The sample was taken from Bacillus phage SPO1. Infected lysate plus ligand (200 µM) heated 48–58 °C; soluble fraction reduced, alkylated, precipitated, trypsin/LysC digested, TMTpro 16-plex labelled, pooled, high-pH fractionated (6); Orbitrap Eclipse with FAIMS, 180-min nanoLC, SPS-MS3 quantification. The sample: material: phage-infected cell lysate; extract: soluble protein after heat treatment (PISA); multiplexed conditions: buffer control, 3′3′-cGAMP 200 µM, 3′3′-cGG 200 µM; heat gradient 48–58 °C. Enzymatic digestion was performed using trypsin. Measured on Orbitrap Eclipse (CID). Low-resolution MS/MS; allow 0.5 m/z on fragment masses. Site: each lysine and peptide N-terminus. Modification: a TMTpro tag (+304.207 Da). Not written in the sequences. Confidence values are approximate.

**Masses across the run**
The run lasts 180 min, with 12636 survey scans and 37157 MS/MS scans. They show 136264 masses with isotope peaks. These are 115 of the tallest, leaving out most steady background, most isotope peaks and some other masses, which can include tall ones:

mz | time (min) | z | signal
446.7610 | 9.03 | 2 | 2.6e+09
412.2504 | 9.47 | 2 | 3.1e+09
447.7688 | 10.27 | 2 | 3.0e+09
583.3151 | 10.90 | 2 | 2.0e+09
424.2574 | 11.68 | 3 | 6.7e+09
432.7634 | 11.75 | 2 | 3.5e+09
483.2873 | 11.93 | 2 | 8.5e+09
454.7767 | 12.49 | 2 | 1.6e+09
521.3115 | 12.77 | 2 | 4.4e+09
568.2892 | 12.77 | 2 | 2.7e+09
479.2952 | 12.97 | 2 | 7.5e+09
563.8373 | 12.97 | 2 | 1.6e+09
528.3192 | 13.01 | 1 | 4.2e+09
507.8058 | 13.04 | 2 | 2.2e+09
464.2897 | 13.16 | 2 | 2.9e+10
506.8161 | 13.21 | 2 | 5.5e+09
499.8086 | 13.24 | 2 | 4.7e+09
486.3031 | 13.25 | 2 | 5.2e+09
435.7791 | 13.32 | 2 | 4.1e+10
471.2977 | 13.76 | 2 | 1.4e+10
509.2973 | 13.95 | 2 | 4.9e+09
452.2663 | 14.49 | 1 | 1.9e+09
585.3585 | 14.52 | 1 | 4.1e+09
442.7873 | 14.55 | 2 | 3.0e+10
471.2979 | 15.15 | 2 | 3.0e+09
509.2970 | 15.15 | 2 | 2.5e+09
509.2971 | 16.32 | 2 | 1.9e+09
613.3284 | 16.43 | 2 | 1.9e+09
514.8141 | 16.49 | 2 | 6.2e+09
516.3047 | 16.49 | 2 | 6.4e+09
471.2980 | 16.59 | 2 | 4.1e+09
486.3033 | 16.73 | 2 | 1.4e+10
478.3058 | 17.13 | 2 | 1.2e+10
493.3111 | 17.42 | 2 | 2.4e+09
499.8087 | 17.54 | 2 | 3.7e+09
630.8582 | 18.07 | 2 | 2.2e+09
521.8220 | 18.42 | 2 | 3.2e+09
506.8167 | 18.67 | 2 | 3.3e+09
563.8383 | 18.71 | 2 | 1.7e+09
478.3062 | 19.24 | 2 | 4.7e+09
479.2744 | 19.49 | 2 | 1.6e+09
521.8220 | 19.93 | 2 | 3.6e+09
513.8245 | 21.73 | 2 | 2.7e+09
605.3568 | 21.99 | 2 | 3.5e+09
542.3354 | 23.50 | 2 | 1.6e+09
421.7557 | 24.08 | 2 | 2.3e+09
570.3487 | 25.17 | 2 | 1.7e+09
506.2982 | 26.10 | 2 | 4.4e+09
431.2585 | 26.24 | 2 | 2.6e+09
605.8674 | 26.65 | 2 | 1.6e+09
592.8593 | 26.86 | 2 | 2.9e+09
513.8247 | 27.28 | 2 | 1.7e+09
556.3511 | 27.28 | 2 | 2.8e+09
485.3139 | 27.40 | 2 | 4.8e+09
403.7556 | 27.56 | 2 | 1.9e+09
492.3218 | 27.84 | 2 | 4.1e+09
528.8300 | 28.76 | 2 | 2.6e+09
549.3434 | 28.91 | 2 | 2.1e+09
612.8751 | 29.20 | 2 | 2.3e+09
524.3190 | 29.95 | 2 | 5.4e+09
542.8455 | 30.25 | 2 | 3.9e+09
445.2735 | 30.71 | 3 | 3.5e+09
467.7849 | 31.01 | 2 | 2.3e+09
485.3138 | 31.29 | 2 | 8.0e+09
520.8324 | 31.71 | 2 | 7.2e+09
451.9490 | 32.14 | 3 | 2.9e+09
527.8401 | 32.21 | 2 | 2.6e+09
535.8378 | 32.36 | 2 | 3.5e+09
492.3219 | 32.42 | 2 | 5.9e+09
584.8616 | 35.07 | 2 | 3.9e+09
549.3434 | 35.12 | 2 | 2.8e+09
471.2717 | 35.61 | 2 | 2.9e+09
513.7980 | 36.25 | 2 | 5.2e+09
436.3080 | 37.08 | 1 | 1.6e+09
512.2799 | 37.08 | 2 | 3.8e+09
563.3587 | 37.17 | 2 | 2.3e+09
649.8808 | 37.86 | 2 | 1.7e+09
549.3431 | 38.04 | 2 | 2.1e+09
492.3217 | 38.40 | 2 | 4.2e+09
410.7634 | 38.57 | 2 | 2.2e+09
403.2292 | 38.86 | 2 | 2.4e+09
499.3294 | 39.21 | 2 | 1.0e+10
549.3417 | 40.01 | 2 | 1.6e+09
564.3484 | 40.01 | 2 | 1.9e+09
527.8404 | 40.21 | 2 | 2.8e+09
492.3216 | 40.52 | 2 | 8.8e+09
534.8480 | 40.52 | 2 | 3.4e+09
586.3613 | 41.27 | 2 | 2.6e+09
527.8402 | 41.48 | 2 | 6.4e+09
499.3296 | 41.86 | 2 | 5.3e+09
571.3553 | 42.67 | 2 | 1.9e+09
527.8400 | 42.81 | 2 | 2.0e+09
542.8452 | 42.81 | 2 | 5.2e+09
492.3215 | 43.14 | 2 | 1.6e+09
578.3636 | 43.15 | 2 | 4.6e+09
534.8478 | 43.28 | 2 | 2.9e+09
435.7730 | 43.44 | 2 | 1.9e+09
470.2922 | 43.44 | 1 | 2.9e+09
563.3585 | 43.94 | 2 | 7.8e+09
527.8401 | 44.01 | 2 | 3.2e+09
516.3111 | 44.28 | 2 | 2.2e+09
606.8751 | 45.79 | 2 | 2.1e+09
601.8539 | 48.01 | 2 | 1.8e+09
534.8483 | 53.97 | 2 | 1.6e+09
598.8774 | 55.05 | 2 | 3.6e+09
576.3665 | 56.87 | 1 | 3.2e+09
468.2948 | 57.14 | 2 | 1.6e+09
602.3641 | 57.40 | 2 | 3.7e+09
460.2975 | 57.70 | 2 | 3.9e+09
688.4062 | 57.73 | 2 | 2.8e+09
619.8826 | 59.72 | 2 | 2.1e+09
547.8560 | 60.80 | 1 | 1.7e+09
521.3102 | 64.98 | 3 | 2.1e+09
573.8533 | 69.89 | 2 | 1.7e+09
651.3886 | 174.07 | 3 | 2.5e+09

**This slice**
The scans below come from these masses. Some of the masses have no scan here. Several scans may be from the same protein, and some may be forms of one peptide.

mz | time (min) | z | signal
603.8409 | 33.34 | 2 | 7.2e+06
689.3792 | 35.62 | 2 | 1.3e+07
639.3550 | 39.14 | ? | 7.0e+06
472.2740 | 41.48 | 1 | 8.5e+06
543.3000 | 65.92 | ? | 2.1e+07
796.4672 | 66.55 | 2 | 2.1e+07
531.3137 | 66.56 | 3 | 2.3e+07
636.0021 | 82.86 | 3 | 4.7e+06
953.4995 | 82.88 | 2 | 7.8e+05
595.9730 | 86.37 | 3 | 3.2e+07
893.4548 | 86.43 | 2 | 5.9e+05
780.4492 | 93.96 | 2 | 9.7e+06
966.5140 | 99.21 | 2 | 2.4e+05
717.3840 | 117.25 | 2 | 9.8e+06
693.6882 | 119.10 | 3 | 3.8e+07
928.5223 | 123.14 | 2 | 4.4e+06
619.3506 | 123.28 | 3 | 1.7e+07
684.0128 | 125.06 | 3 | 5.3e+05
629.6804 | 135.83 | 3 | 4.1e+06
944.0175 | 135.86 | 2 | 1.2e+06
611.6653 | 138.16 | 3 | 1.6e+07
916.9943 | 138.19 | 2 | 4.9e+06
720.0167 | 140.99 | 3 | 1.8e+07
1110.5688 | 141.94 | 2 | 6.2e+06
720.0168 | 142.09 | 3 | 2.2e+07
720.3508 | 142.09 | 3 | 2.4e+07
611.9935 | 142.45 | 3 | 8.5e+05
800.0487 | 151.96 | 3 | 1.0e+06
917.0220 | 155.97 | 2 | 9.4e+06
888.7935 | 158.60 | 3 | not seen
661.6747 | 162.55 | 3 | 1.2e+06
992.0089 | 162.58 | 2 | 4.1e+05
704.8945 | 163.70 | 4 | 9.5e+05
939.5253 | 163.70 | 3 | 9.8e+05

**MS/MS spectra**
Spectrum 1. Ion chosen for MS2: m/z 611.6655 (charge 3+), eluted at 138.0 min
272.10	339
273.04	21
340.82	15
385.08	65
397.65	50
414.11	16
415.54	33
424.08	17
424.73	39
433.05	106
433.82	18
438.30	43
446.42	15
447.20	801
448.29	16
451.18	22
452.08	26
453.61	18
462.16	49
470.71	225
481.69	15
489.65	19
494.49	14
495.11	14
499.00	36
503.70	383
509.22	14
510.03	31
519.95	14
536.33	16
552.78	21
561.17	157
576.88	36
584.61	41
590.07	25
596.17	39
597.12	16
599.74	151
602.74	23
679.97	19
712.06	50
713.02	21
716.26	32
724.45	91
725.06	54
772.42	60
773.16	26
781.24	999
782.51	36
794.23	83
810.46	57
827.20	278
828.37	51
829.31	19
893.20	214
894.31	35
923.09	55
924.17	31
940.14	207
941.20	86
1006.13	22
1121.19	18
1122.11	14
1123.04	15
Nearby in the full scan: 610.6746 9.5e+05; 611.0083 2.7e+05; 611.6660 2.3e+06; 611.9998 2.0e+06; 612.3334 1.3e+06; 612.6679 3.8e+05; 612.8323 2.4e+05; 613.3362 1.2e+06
Leading candidate: M[+15.9949]LDNVIDVNNLPR, probability 0.99
Source protein: Ribonucleoside-diphosphate reductase (2.9, B6V2M9)
Assigned peaks:
y2	272.10
y3	385.08
b5^2	447.20
b1	452.08
y8^2	470.71
y4	499.00
b6^2	503.70
b7^2	561.17
y5-NH3	596.17
y5-NH3+i	597.12
y6	712.06
y6+i	713.02
b10^2	724.45
b11^2	781.24
b4	794.23
y7	827.20
y7+i	828.37
b5	893.20
b5+i	894.31
y8	940.14
y8+i	941.20

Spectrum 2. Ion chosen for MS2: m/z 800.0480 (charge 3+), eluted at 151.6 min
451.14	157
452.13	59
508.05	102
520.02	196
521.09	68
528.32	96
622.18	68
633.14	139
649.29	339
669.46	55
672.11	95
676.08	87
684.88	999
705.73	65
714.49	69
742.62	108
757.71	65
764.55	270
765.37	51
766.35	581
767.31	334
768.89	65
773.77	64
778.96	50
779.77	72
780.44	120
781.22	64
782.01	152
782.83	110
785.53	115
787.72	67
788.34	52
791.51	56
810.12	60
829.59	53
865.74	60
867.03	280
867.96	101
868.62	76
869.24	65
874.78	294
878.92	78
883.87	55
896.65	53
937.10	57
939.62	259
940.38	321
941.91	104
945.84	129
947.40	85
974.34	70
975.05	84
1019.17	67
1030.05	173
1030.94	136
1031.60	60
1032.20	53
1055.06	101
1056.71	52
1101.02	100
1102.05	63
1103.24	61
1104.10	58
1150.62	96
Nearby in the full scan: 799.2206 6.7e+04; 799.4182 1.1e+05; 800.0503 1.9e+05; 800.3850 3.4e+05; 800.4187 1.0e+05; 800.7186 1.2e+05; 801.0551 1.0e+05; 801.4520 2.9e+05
Leading candidate: YTEDEINQAYSFIDTER, probability 0.90
Source protein: Ribonucleoside-diphosphate reductase (2.9, B6V2M9)
Assigned peaks:
y4	520.02
y4+i	521.09
b6^2	528.32
y5	633.14
b8^2	649.29
y11^2	672.11
b9^2	684.88
b10^2	766.35
y6	780.44
y7	867.03
y7+i	867.96
b13^2	940.38

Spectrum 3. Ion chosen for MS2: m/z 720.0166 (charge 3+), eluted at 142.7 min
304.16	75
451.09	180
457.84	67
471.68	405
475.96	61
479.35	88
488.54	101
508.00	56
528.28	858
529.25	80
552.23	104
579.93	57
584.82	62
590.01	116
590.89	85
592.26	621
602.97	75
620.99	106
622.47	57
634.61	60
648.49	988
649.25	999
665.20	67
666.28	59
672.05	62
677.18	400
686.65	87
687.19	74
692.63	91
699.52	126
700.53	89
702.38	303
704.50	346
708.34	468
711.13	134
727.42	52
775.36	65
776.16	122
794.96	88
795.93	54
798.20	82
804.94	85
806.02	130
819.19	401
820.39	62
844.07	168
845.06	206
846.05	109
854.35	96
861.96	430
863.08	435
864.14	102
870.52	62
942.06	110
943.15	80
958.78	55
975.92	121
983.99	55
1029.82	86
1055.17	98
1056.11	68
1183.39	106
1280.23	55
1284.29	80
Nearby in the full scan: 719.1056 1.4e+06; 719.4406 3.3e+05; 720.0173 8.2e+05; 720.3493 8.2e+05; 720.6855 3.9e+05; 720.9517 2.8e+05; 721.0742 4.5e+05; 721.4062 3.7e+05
Leading candidate: DVM[+15.9949]EFLQIGTNNGDER, probability 0.99
Source protein: Ribonucleoside-diphosphate reductase (2.9, B6V2M9)
Assigned peaks:
y2	304.16
b5^2	471.68
y4	475.96
y9^2	488.54
b6^2	528.28
y10^2	552.23
y5	590.01
b7^2	592.26
b8^2	649.25
b9^2	677.18
y6-NH3	687.19
b4	794.96
b4+i	795.93
y7	804.94
b13^2	870.52
b5	942.06
b5+i	943.15
b6	1055.17
b6+i	1056.11
b7	1183.39

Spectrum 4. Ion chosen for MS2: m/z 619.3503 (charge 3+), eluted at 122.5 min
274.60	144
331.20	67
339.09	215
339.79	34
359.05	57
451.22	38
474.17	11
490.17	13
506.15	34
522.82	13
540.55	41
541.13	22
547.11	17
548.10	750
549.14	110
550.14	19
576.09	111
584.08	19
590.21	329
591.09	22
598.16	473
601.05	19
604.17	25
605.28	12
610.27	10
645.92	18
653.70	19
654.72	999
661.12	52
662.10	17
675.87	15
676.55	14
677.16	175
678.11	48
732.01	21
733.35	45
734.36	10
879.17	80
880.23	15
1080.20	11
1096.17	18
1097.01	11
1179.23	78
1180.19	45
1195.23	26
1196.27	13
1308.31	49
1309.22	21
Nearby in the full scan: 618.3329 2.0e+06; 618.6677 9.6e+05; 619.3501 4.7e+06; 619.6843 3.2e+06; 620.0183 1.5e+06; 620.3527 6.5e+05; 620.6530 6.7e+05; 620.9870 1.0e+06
Leading candidate: QENGTFDVLPK, probability 0.99
Assigned peaks:
y2^2	274.60
y3^2	331.20
y1	451.22
y2	548.10
y2+i	549.14
b8^2	598.16
b9^2	654.72
y3	661.12
y3+i	662.10
b8	1195.23
b8+i	1196.27
b9	1308.31
b9+i	1309.22

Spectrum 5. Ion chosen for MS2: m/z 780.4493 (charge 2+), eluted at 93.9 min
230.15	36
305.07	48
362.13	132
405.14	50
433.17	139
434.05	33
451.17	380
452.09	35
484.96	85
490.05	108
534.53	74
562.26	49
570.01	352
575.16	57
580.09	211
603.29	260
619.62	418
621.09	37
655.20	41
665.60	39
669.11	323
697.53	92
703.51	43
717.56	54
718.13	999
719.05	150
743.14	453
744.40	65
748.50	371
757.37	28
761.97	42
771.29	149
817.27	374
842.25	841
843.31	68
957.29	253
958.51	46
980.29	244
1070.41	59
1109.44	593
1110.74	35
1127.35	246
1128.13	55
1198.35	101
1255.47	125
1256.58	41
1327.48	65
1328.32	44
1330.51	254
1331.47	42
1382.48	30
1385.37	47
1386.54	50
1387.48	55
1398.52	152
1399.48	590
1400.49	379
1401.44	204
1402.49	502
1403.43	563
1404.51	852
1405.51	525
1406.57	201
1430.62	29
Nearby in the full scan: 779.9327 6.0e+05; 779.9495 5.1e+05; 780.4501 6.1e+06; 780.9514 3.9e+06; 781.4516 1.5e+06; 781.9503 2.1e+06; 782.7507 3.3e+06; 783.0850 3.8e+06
Leading candidate: GAGLDVYEK, probability 0.99
Assigned peaks:
b1	362.13
a2	405.14
b2 or y1-H2O	433.17
y1	451.17
y1+i	452.09
b3	490.05
y2-H2O	562.26
a4	575.16
y2	580.09
b4	603.29
b5	718.13
b5+i	719.05
y3	743.14
precursor-H2O^2	771.29
b6	817.27
y4	842.25
y4+i	843.31
y5	957.29
b7	980.29
y6	1070.41
b8	1109.44
y7	1127.35
y8	1198.35

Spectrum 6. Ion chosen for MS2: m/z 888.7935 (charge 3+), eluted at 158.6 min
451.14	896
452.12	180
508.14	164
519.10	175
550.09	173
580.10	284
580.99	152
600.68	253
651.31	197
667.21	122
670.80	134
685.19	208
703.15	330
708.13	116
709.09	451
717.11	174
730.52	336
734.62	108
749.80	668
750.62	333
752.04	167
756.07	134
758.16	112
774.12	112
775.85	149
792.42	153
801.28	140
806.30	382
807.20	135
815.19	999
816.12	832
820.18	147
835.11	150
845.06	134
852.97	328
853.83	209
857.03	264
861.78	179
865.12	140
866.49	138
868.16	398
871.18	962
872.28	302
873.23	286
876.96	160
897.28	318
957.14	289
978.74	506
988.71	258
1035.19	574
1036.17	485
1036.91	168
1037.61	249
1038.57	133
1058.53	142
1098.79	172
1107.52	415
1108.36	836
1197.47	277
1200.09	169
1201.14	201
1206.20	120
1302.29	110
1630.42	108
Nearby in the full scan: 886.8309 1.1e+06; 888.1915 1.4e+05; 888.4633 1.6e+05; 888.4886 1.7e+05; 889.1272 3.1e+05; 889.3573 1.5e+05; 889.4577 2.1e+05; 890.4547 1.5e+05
Leading candidate: TQGIDAFYTGTGIYYEEK, probability 0.90
Source protein: Ribonucleoside-diphosphate reductase (2.9, B6V2M9)
Assigned peaks:
y1	451.14
y1+i	452.12
b7^2	519.10
y2	580.10
b9^2	651.31
b10-H2O^2	670.80
y3	709.09
b11^2	730.52
b12-H2O^2	749.80
b5-H2O	801.28
b13-H2O^2	806.30
b13^2	815.19
y4	872.28
b14^2	897.28
b15^2	978.74
y5	1035.19
y15^2	1037.61
b17^2	1107.52

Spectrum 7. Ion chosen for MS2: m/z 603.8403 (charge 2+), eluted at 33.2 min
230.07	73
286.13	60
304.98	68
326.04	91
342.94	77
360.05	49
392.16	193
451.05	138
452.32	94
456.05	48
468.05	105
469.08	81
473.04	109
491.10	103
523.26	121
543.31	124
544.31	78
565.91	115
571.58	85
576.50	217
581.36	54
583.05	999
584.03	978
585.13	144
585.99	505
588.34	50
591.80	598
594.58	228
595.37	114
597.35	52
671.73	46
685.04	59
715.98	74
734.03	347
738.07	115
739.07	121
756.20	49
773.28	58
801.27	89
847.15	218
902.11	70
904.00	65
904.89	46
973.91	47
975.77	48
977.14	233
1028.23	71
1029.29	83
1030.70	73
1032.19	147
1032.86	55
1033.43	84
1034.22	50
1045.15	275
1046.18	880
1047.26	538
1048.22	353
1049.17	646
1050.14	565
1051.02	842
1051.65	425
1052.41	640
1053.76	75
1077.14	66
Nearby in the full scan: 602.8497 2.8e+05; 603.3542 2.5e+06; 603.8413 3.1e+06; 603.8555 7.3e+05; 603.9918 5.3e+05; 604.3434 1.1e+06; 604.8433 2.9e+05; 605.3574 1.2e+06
Leading candidate: SVDQLGQR, probability 0.98
Source protein: Ribonucleoside-diphosphate reductase (2.9, B6V2M9)
Assigned peaks:
y3-NH3	342.94
y3	360.05
b1	392.16
y4-NH3	456.05
y4 or b2-H2O	473.04
b2	491.10
precursor-H2O^2	594.58
b4	734.03
b5	847.15
b7	1032.19

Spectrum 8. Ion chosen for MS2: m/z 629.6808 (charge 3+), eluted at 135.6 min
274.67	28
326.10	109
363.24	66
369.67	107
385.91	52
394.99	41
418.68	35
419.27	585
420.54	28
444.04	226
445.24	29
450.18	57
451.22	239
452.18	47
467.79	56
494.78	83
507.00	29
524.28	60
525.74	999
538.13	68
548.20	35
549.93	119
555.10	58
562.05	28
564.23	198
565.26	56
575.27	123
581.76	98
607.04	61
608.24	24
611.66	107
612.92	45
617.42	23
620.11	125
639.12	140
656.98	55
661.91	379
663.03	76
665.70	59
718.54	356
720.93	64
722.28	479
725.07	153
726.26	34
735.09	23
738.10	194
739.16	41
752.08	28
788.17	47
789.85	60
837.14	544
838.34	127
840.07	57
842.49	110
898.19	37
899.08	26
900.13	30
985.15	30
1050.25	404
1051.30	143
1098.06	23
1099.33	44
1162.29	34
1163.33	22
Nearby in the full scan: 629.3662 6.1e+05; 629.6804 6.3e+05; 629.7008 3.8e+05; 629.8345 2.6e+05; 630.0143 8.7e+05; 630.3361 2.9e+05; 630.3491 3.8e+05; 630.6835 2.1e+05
Leading candidate: AGAAYVPLDPALPGDR, probability 0.90
Assigned peaks:
b5^2	369.67
b6^2	419.27
y8^2	420.54
y4	444.04
b8^2	524.28
y10^2	525.74
y11^2 or b4	575.27
b9^2	581.76
b11^2	665.70
b12^2	722.28
y7	725.07
y7+i	726.26
b5	738.10
b5+i	739.16
b6	837.14
y8	840.07
y10	1050.25
y10+i	1051.30
b9	1162.29
b9+i	1163.33

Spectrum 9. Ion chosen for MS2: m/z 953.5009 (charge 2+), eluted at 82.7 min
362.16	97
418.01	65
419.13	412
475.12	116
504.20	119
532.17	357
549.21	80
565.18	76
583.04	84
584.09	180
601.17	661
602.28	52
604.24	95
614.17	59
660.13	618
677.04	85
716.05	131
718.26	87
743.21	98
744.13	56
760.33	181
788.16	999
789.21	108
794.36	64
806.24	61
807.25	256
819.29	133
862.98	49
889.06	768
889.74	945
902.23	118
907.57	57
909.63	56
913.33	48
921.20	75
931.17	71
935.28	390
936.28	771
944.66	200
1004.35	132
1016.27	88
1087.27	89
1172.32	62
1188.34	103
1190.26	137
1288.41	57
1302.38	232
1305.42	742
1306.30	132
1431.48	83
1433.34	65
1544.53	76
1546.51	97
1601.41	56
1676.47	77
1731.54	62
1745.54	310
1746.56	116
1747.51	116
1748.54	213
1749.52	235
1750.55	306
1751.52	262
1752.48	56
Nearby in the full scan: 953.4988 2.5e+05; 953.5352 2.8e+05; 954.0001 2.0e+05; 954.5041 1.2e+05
Leading candidate: GLENTANSVDQLGQR, probability 0.99
Source protein: Ribonucleoside-diphosphate reductase (2.9, B6V2M9)
Assigned peaks:
b1	362.16
b2	475.12
y5-H2O	583.04
y5-NH3	584.09
y5	601.17
y5+i	602.28
b3	604.24
y6 or y13^2	716.05
b4	718.26
b5	819.29
y8	902.23
b7	1004.35
y9	1016.27
y10	1087.27
b9-H2O	1172.32
y11	1188.34
b10-NH3	1288.41
y12	1302.38
b10	1305.42
b10+i	1306.30
y13	1431.48
y14	1544.53
b12	1546.51
b14	1731.54

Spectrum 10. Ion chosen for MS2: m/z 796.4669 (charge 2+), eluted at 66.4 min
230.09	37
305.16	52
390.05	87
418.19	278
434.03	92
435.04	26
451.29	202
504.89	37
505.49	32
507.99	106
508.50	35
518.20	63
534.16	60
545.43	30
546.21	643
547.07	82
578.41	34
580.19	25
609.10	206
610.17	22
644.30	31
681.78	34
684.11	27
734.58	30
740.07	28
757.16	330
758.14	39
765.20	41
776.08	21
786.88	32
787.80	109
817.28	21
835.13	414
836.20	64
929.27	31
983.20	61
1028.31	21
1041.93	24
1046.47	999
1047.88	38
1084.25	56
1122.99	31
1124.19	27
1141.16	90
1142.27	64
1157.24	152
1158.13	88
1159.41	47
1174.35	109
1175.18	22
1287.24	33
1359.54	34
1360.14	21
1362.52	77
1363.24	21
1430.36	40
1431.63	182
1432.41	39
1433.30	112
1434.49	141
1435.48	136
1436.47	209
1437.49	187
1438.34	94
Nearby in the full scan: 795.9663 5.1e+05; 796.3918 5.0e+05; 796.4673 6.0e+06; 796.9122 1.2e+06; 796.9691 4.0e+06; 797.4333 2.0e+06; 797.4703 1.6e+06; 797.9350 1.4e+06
Leading candidate: LQPNPETGK, probability 0.99
Source protein: Ribonucleoside-diphosphate reductase (2.9, B6V2M9)
Assigned peaks:
a1	390.05
b1 or y5^2	418.19
y1-NH3	434.03
y1-NH3+i	435.04
y1	451.29
y2	507.99
a2	518.20
b2	546.21
b2+i	547.07
y3	609.10
y3+i	610.17
b4-NH3	740.07
b4	757.16
b4+i	758.14
y5-H2O	817.28
y5	835.13
b6	983.20
y7-H2O	1028.31
y7	1046.47
b7	1084.25
b8	1141.16
b8+i	1142.27
y8-NH3	1157.24
y8-NH3+i	1158.13
y8	1174.35
y8+i	1175.18

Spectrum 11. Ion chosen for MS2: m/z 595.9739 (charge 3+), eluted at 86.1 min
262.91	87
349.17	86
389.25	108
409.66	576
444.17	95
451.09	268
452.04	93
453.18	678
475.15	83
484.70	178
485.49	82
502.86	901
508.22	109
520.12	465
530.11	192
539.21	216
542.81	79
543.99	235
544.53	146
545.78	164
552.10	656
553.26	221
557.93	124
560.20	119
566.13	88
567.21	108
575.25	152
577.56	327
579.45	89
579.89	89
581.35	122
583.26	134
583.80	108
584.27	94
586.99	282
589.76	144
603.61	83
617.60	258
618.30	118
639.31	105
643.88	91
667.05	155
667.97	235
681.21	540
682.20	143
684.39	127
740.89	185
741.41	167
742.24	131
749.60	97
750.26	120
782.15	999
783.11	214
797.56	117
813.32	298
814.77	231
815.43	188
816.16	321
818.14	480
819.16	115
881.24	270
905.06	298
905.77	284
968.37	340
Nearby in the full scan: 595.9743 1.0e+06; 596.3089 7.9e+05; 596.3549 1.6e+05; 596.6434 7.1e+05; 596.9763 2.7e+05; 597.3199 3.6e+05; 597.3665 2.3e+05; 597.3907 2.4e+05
Leading candidate: SGAFDVSHEYTIR, probability 0.99
Source protein: Ribonucleoside-diphosphate reductase (2.9, B6V2M9)
Assigned peaks:
y3	389.25
y6^2	409.66
y7^2	453.18
b7^2	484.70
y8^2	502.86
b3	520.12
y4	552.10
y9^2	560.20
b9^2	617.60
b4	667.05
y5	681.21
y5+i	682.20
b11^2	749.60
b5	782.15
b5+i	783.11
y6	818.14
y6+i	819.16
b6	881.24
b7	968.37

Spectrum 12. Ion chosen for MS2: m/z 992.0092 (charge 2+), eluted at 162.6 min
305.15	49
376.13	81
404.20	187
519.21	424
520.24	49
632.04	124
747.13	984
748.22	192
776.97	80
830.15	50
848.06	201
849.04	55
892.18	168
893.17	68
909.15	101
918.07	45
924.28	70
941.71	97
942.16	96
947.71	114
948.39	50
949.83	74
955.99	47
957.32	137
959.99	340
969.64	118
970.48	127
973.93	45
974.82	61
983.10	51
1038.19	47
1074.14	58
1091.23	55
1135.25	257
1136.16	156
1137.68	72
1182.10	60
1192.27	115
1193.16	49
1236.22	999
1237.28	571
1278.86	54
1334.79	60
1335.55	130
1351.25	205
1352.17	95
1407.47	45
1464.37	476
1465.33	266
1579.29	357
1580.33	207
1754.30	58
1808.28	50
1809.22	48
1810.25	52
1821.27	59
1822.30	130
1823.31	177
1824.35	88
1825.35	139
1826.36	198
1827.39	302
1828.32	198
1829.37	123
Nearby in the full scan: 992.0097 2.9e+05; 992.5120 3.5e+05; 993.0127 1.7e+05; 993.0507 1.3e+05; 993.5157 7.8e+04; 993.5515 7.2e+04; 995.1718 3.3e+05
Leading candidate: VDIDTPEW[+31.9898]NFIAAR, probability 0.85
Source protein: Ribonucleoside-diphosphate reductase (2.9, B6V2M9)
Assigned peaks:
a1	376.13
b1	404.20
b3	632.04
b4	747.13
b4+i	748.22
b5-H2O	830.15
b5	848.06
b5+i	849.04
y7-NH3	892.18
y7-NH3+i	893.17
y7	909.15
y8	1038.19
b7	1074.14
y9	1135.25
y9+i	1136.16
y10	1236.22
y10+i	1237.28
y11	1351.25
y11+i	1352.17
y12	1464.37
y12+i	1465.33
y13	1579.29
y13+i	1580.33

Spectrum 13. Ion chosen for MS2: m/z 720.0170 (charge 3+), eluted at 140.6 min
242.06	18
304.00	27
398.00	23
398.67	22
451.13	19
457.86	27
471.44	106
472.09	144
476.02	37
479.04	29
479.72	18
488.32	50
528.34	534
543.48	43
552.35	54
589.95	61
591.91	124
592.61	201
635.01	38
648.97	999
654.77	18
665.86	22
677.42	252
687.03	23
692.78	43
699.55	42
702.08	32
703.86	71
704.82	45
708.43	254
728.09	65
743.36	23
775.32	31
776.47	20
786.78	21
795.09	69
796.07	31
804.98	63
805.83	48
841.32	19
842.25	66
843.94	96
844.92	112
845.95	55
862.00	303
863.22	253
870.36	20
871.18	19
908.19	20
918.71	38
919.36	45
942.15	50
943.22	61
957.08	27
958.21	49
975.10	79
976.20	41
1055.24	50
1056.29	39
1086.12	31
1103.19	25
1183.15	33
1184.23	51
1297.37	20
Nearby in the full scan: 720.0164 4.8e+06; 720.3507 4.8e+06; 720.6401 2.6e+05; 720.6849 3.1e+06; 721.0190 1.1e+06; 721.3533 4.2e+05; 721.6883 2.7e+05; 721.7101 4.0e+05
Same precursor as scan 3, but 2 min earlier. The peaks in common include scan 3's b6^2, b7^2, b8^2, b9^2, y2, y4, y5 and y7.
Leading candidate: DVM[+15.9949]EFLQIGTNNGDER, probability 0.99
Source protein: Ribonucleoside-diphosphate reductase (2.9, B6V2M9)
Assigned peaks:
y2	304.00
y4-H2O	457.86
b5^2	471.44
y4	476.02
b6^2	528.34
y5	589.95
b7^2	591.91
b8^2	648.97
b9^2	677.42
y6-NH3	687.03
b4	795.09
b4+i	796.07
y7	804.98
y8	862.00
b14-H2O^2	918.71
b5	942.15
y9	975.10
y9+i	976.20
b6	1055.24
b6+i	1056.29
y10	1103.19

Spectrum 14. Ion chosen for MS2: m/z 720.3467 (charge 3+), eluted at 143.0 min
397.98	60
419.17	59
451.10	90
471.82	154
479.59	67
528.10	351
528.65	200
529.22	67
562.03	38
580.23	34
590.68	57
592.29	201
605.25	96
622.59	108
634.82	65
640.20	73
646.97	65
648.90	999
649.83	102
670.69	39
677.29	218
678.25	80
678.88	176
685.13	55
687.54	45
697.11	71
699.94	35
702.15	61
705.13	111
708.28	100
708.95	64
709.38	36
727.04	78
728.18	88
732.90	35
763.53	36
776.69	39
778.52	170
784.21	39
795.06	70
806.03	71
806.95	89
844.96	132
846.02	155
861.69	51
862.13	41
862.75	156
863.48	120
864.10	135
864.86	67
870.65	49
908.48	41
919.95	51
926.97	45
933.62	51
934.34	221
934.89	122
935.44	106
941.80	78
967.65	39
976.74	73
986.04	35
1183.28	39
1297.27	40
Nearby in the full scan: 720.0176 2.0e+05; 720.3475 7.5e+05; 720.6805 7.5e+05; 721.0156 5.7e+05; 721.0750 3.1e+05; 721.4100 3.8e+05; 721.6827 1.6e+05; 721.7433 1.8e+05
Against scan 13, this peptide measures about 0.99 Da heavier. The peaks in common include that scan's b5^2, b6^2, b7^2, b8^2 and b9^2.
Leading candidate: DVM[+15.9949]EFLQIGTNN[+0.9840]GDER, probability 0.55; alternatively DVM[+15.9949]EFLQIGTN[+0.9840]NGDER, probability 0.25
Source protein: Ribonucleoside-diphosphate reductase (2.9, B6V2M9)
Assigned peaks for the leading candidate:
y3	419.17
b5^2	471.82
b6^2	528.10
b7^2	592.29
b8^2	648.90
b9^2	677.29
y6	705.13
b10^2	728.18
y8	863.48
y15^2	870.65

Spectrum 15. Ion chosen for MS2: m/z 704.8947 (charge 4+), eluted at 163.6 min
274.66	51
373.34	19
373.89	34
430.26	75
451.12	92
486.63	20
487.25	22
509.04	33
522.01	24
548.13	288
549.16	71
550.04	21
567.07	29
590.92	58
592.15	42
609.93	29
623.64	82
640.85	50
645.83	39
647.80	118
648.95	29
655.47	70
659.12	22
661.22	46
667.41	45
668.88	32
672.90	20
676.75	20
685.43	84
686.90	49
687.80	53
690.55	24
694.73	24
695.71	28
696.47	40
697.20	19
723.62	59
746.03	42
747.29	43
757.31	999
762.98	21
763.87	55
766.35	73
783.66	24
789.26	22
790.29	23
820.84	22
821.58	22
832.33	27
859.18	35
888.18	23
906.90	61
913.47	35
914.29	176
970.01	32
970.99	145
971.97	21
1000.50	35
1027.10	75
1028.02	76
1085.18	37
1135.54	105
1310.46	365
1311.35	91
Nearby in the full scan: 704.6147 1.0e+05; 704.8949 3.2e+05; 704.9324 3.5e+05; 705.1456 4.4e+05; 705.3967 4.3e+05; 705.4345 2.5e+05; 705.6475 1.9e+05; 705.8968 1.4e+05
Leading candidate: QILEAIGEDPNREGLLDTPK, probability 0.99
Assigned peaks:
y1	451.12
y2 or y12-NH3^3	548.13
b18^3 or y18^3	757.31
b14^2 or y14-H2O^2	914.29
b16^2	1027.10
b18^2	1135.54

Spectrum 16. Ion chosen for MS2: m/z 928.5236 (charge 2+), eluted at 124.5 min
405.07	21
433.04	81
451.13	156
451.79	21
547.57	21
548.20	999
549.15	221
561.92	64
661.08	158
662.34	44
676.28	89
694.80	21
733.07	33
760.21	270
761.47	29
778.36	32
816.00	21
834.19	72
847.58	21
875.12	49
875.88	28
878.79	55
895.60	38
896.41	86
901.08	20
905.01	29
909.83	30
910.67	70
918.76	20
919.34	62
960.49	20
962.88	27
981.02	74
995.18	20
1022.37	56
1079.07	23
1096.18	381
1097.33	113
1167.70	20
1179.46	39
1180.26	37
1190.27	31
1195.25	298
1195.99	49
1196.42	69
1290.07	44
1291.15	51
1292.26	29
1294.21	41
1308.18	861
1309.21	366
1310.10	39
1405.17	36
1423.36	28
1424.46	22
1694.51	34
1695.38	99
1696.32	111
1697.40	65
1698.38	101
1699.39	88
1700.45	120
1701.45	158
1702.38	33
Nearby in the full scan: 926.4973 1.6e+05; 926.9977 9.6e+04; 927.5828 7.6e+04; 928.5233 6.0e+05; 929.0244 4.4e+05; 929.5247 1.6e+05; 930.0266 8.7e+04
Same neutral mass as scan 4, in a different charge state, but 2 min later. Shared peaks include that scan's b8, b9, y1, y2 and y3.
Leading candidate: QENGTFDVLPK, probability 0.99
Assigned peaks:
a1	405.07
b1	433.04
y1	451.13
y2	548.20
y2+i	549.15
b2	561.92
y3	661.08
b3	676.28
b4	733.07
y4	760.21
b5-H2O	816.00
b5	834.19
y5	875.12
precursor-H2O^2	919.34
b6	981.02
y6	1022.37
b7-NH3	1079.07
b7	1096.18
b7+i	1097.33
b8	1195.25
b9	1308.18
b9+i	1309.21
y10	1423.36
y10+i	1424.46

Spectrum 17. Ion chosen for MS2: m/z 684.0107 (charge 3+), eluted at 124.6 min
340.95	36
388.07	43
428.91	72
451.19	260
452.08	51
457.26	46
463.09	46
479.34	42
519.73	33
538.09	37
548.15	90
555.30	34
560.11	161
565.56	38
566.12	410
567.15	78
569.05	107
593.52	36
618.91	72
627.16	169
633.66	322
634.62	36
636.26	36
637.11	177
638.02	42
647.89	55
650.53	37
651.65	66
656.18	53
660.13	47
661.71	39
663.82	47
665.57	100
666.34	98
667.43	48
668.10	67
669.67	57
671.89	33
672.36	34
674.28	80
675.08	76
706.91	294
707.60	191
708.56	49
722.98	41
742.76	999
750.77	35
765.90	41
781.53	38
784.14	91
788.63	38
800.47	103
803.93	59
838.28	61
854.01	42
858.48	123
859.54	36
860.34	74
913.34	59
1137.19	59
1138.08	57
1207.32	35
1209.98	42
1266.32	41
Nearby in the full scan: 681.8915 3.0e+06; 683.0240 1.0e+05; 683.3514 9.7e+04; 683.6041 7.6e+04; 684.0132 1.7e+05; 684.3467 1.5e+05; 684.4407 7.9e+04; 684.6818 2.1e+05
Leading candidate: WDSEESVEFADK, probability 0.90
Source protein: Ribonucleoside-diphosphate reductase (2.9, B6V2M9)
Assigned peaks:
y1	451.19
y1+i	452.08
a1	463.09
b6^2	519.73
y2-H2O	548.15
b7-H2O^2	560.11
y2	566.12
y2+i	567.15
b7^2	569.05
b8^2	633.66
y3	637.11
y3+i	638.02
b9^2	706.91
b10^2	742.76
y4	784.14
b11^2	800.47
y5	913.34
b7	1137.19
b8	1266.32

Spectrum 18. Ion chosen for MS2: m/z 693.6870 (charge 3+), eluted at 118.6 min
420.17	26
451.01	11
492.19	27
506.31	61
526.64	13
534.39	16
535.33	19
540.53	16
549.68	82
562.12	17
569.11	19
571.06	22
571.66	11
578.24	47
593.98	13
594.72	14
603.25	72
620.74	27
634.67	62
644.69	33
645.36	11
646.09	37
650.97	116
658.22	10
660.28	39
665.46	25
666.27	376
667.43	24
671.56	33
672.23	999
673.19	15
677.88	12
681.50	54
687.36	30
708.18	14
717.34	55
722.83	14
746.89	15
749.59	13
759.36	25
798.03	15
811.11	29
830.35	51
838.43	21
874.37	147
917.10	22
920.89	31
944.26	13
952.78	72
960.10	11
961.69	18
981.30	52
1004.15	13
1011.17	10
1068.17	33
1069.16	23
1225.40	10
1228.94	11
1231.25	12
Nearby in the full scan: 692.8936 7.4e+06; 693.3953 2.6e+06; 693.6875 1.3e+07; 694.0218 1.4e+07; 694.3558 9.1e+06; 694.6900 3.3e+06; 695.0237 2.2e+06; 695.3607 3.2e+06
Leading candidate: DLLLDHSGIM[+15.9949]M[+15.9949]LNDR, probability 0.99
Source protein: Ribonucleoside-diphosphate reductase (2.9, B6V2M9)
Assigned peaks:
b1	420.17
b6^2	506.31
b7^2	549.68
b8^2	578.24
y10^2	603.25
b9^2	634.67
y12^2	717.34
b4	759.36
y6	811.11
y14^2	830.35
b12^2	838.43
b5	874.37
b14^2	952.78
y8	981.30
y9	1068.17
y9+i	1069.16

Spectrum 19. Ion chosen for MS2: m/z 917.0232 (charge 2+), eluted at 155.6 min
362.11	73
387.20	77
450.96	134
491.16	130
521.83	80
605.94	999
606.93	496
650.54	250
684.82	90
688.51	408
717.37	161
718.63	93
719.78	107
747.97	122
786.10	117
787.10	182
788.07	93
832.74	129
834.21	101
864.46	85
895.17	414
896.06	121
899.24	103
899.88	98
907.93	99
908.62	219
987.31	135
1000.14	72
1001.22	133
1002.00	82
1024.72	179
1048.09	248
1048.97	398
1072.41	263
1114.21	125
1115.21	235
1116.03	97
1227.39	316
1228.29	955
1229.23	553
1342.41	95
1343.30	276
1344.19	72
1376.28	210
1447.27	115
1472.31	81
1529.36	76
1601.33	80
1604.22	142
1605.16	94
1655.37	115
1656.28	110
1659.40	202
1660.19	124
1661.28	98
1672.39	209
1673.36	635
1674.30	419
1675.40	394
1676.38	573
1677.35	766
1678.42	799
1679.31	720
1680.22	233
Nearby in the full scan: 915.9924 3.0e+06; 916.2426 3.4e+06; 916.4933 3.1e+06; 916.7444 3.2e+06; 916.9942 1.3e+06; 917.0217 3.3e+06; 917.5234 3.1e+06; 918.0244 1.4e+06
Leading candidate: GEDINTITNLALVR, probability 0.90
Source protein: Ribonucleoside-diphosphate reductase (2.9, B6V2M9)
Assigned peaks:
b1	362.11
y3	387.20
b2	491.16
b3	605.94
b3+i	606.93
y7	786.10
y8	899.24
precursor-H2O^2	907.93
y9	1000.14
y10	1114.21
y11	1227.39
y12	1342.41

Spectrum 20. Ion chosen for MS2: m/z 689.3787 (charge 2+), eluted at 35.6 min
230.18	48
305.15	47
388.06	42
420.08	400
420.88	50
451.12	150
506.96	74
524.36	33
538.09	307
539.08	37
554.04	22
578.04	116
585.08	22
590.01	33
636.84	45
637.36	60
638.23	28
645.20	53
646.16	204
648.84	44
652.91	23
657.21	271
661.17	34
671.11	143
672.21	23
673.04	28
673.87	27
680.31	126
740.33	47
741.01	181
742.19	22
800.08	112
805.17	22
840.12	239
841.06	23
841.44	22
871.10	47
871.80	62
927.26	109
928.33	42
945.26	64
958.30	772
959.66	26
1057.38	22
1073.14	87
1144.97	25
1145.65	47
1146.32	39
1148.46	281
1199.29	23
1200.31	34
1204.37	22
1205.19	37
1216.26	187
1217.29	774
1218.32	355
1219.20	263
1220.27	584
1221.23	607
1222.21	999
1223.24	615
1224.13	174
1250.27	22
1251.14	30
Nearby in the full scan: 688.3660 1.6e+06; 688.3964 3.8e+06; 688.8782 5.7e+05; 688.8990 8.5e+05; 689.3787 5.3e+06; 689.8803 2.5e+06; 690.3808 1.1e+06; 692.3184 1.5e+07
Leading candidate: DSAM[+31.9898]VSK, probability 0.90
Source protein: Ribonucleoside-diphosphate reductase (2.9, B6V2M9)
Assigned peaks:
b1	420.08
b1+i	420.88
y1	451.12
b2	506.96
y2	538.09
y2+i	539.08
b3	578.04
y3	637.36
y3+i	638.23
precursor-H2O^2	680.31
b4	741.01
b4+i	742.19
y4	800.08
b5	840.12
b5+i	841.06
y5	871.10
b6	927.26
b6+i	928.33
y6	958.30

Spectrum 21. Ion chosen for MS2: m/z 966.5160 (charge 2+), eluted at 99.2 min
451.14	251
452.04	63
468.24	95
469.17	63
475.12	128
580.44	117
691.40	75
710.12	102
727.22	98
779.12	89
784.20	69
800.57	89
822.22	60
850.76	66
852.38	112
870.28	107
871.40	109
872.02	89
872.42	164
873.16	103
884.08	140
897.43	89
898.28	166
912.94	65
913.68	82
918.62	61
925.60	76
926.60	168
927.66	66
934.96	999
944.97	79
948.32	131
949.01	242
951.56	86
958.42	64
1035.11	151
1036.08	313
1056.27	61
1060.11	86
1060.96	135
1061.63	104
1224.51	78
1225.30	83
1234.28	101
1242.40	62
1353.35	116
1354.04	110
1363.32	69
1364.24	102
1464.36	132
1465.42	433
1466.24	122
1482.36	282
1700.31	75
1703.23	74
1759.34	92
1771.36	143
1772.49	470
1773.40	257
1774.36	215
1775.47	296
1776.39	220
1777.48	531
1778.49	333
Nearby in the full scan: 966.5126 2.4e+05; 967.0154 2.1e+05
Compared with scan 6, this peptide measures about 732.34 Da lighter. The peaks in common include scan 6's y1, y2 and y4.
Leading candidate: YTGTGIYYEEK, probability 0.85
Source protein: Ribonucleoside-diphosphate reductase (2.9, B6V2M9)
Assigned peaks:
y1	451.14
y1+i	452.04
b1	468.24
y2	580.44
y3-H2O	691.40
b4	727.22
b5	784.20
y4	872.42
b6	897.43

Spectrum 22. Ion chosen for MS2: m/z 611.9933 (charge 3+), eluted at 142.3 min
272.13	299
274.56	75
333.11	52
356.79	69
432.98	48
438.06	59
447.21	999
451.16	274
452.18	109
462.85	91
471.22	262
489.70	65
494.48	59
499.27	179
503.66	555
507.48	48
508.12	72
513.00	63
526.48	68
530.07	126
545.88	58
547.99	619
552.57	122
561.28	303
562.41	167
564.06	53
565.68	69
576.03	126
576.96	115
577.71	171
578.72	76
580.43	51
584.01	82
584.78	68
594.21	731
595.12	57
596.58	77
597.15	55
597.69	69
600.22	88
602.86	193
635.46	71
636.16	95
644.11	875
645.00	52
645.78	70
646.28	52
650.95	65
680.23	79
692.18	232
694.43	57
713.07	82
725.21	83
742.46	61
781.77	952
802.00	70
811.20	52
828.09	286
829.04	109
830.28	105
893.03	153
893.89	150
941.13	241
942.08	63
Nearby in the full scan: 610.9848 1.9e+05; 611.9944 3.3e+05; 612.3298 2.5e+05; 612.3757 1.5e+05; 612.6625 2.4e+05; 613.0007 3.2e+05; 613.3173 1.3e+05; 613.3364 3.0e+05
Against scan 1, the neutral mass is about 0.98 Da heavier. The peaks in common include that scan's b5^2, b6^2, b7^2, y2 and y4.
Leading candidate: M[+15.9949]LDNVIDVN[+0.9840]NLPR, probability 0.95
Source protein: Ribonucleoside-diphosphate reductase (2.9, B6V2M9)
Assigned peaks:
y2	272.13
b5^2	447.21
y8^2	471.22
y4	499.27
b6^2	503.66
b7^2	561.28
y10^2	577.71
y11^2	635.46
b3	680.23
y12^2	692.18
b10^2	725.21
b11^2	781.77

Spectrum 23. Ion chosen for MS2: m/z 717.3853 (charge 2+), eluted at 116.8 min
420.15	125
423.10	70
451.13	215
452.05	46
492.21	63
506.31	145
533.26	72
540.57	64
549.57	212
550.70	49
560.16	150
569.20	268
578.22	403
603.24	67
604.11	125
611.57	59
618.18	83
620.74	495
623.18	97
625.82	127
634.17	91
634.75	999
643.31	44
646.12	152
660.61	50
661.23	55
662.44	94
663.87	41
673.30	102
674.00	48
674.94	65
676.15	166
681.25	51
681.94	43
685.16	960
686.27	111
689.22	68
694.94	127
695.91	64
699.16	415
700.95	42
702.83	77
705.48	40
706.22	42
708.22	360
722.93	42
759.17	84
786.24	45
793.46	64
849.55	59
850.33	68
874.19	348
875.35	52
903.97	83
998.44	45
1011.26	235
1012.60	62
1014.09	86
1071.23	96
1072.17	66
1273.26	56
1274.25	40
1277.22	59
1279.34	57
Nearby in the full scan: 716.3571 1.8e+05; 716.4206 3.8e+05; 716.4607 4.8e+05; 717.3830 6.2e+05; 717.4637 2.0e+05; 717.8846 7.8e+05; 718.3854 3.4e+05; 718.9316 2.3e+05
Relative to scan 18, this peptide measures about 645.28 Da lighter. The peaks in common include that scan's b1, b4, b5, b6^2, b7^2, b8^2 and b9^2. Moved by the same mass: scan 18's y9 to 423.10 (y4 here).
Leading candidate: DLLLDHSGIM[+15.9949], probability 0.99
Source protein: Ribonucleoside-diphosphate reductase (2.9, B6V2M9)
Assigned peaks:
b1	420.15
y4	423.10
y8^2	451.13
b6^2	506.31
b2	533.26
b7^2	549.57
y5	560.16
b8^2	578.22
a3	618.18
b9^2	634.75
b3	646.12
y6	674.94
precursor-H2O^2	708.22
b4	759.17
b5	874.19
b5+i	875.35
b6	1011.26
y9	1014.09

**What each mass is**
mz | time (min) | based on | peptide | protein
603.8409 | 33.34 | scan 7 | SVDQLGQR | Ribonucleoside-diphosphate reductase (B6V2M9)
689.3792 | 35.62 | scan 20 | DSAM[+31.9898]VSK | Ribonucleoside-diphosphate reductase (B6V2M9)
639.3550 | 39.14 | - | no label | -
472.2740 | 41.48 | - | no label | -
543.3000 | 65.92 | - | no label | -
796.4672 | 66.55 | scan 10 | LQPNPETGK | Ribonucleoside-diphosphate reductase (B6V2M9)
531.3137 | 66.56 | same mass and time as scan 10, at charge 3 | LQPNPETGK | Ribonucleoside-diphosphate reductase (B6V2M9)
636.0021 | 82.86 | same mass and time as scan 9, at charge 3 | GLENTANSVDQLGQR | Ribonucleoside-diphosphate reductase (B6V2M9)
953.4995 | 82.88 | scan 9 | GLENTANSVDQLGQR | Ribonucleoside-diphosphate reductase (B6V2M9)
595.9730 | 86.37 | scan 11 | SGAFDVSHEYTIR | Ribonucleoside-diphosphate reductase (B6V2M9)
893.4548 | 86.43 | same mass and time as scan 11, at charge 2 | SGAFDVSHEYTIR | Ribonucleoside-diphosphate reductase (B6V2M9)
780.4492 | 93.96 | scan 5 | GAGLDVYEK | -
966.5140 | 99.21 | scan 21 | YTGTGIYYEEK | Ribonucleoside-diphosphate reductase (B6V2M9)
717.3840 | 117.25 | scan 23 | DLLLDHSGIM[+15.9949] | Ribonucleoside-diphosphate reductase (B6V2M9)
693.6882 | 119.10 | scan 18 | DLLLDHSGIM[+15.9949]M[+15.9949]LNDR | Ribonucleoside-diphosphate reductase (B6V2M9)
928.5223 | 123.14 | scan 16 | QENGTFDVLPK | -
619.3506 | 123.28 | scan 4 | QENGTFDVLPK | -
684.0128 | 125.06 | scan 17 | WDSEESVEFADK | Ribonucleoside-diphosphate reductase (B6V2M9)
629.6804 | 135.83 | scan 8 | AGAAYVPLDPALPGDR | -
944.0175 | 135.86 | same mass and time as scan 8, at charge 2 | AGAAYVPLDPALPGDR | -
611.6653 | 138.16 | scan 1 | M[+15.9949]LDNVIDVNNLPR | Ribonucleoside-diphosphate reductase (B6V2M9)
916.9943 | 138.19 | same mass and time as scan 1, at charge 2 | M[+15.9949]LDNVIDVNNLPR | Ribonucleoside-diphosphate reductase (B6V2M9)
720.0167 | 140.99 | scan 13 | DVM[+15.9949]EFLQIGTNNGDER | Ribonucleoside-diphosphate reductase (B6V2M9)
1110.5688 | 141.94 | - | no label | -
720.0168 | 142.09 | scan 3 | DVM[+15.9949]EFLQIGTNNGDER | Ribonucleoside-diphosphate reductase (B6V2M9)
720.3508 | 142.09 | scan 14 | DVM[+15.9949]EFLQIGTNN[+0.9840]GDER (site uncertain) | Ribonucleoside-diphosphate reductase (B6V2M9)
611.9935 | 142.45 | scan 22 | M[+15.9949]LDNVIDVN[+0.9840]NLPR | Ribonucleoside-diphosphate reductase (B6V2M9)
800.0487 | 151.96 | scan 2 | YTEDEINQAYSFIDTER | Ribonucleoside-diphosphate reductase (B6V2M9)
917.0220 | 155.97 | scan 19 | GEDINTITNLALVR | Ribonucleoside-diphosphate reductase (B6V2M9)
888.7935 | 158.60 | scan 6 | TQGIDAFYTGTGIYYEEK | Ribonucleoside-diphosphate reductase (B6V2M9)
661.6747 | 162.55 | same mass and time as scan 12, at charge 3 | VDIDTPEW[+31.9898]NFIAAR | Ribonucleoside-diphosphate reductase (B6V2M9)
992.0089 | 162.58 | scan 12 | VDIDTPEW[+31.9898]NFIAAR | Ribonucleoside-diphosphate reductase (B6V2M9)
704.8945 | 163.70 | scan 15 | QILEAIGEDPNREGLLDTPK | -
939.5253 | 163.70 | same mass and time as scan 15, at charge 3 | QILEAIGEDPNREGLLDTPK | -

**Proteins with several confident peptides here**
- Scans 1, 2, 3, 6, 7, 9, 10, 11, 12, 13, 14, 17, 18, 19, 20, 21, 22 and 23: 15 peptides of Ribonucleoside-diphosphate reductase (2.9, B6V2M9). These scans cover residues 40-67, 107-138, 230-236, 271-285, 299-314, 334-342, 506-518, 549-560, 644-661 and 684-696 of its 756 residues.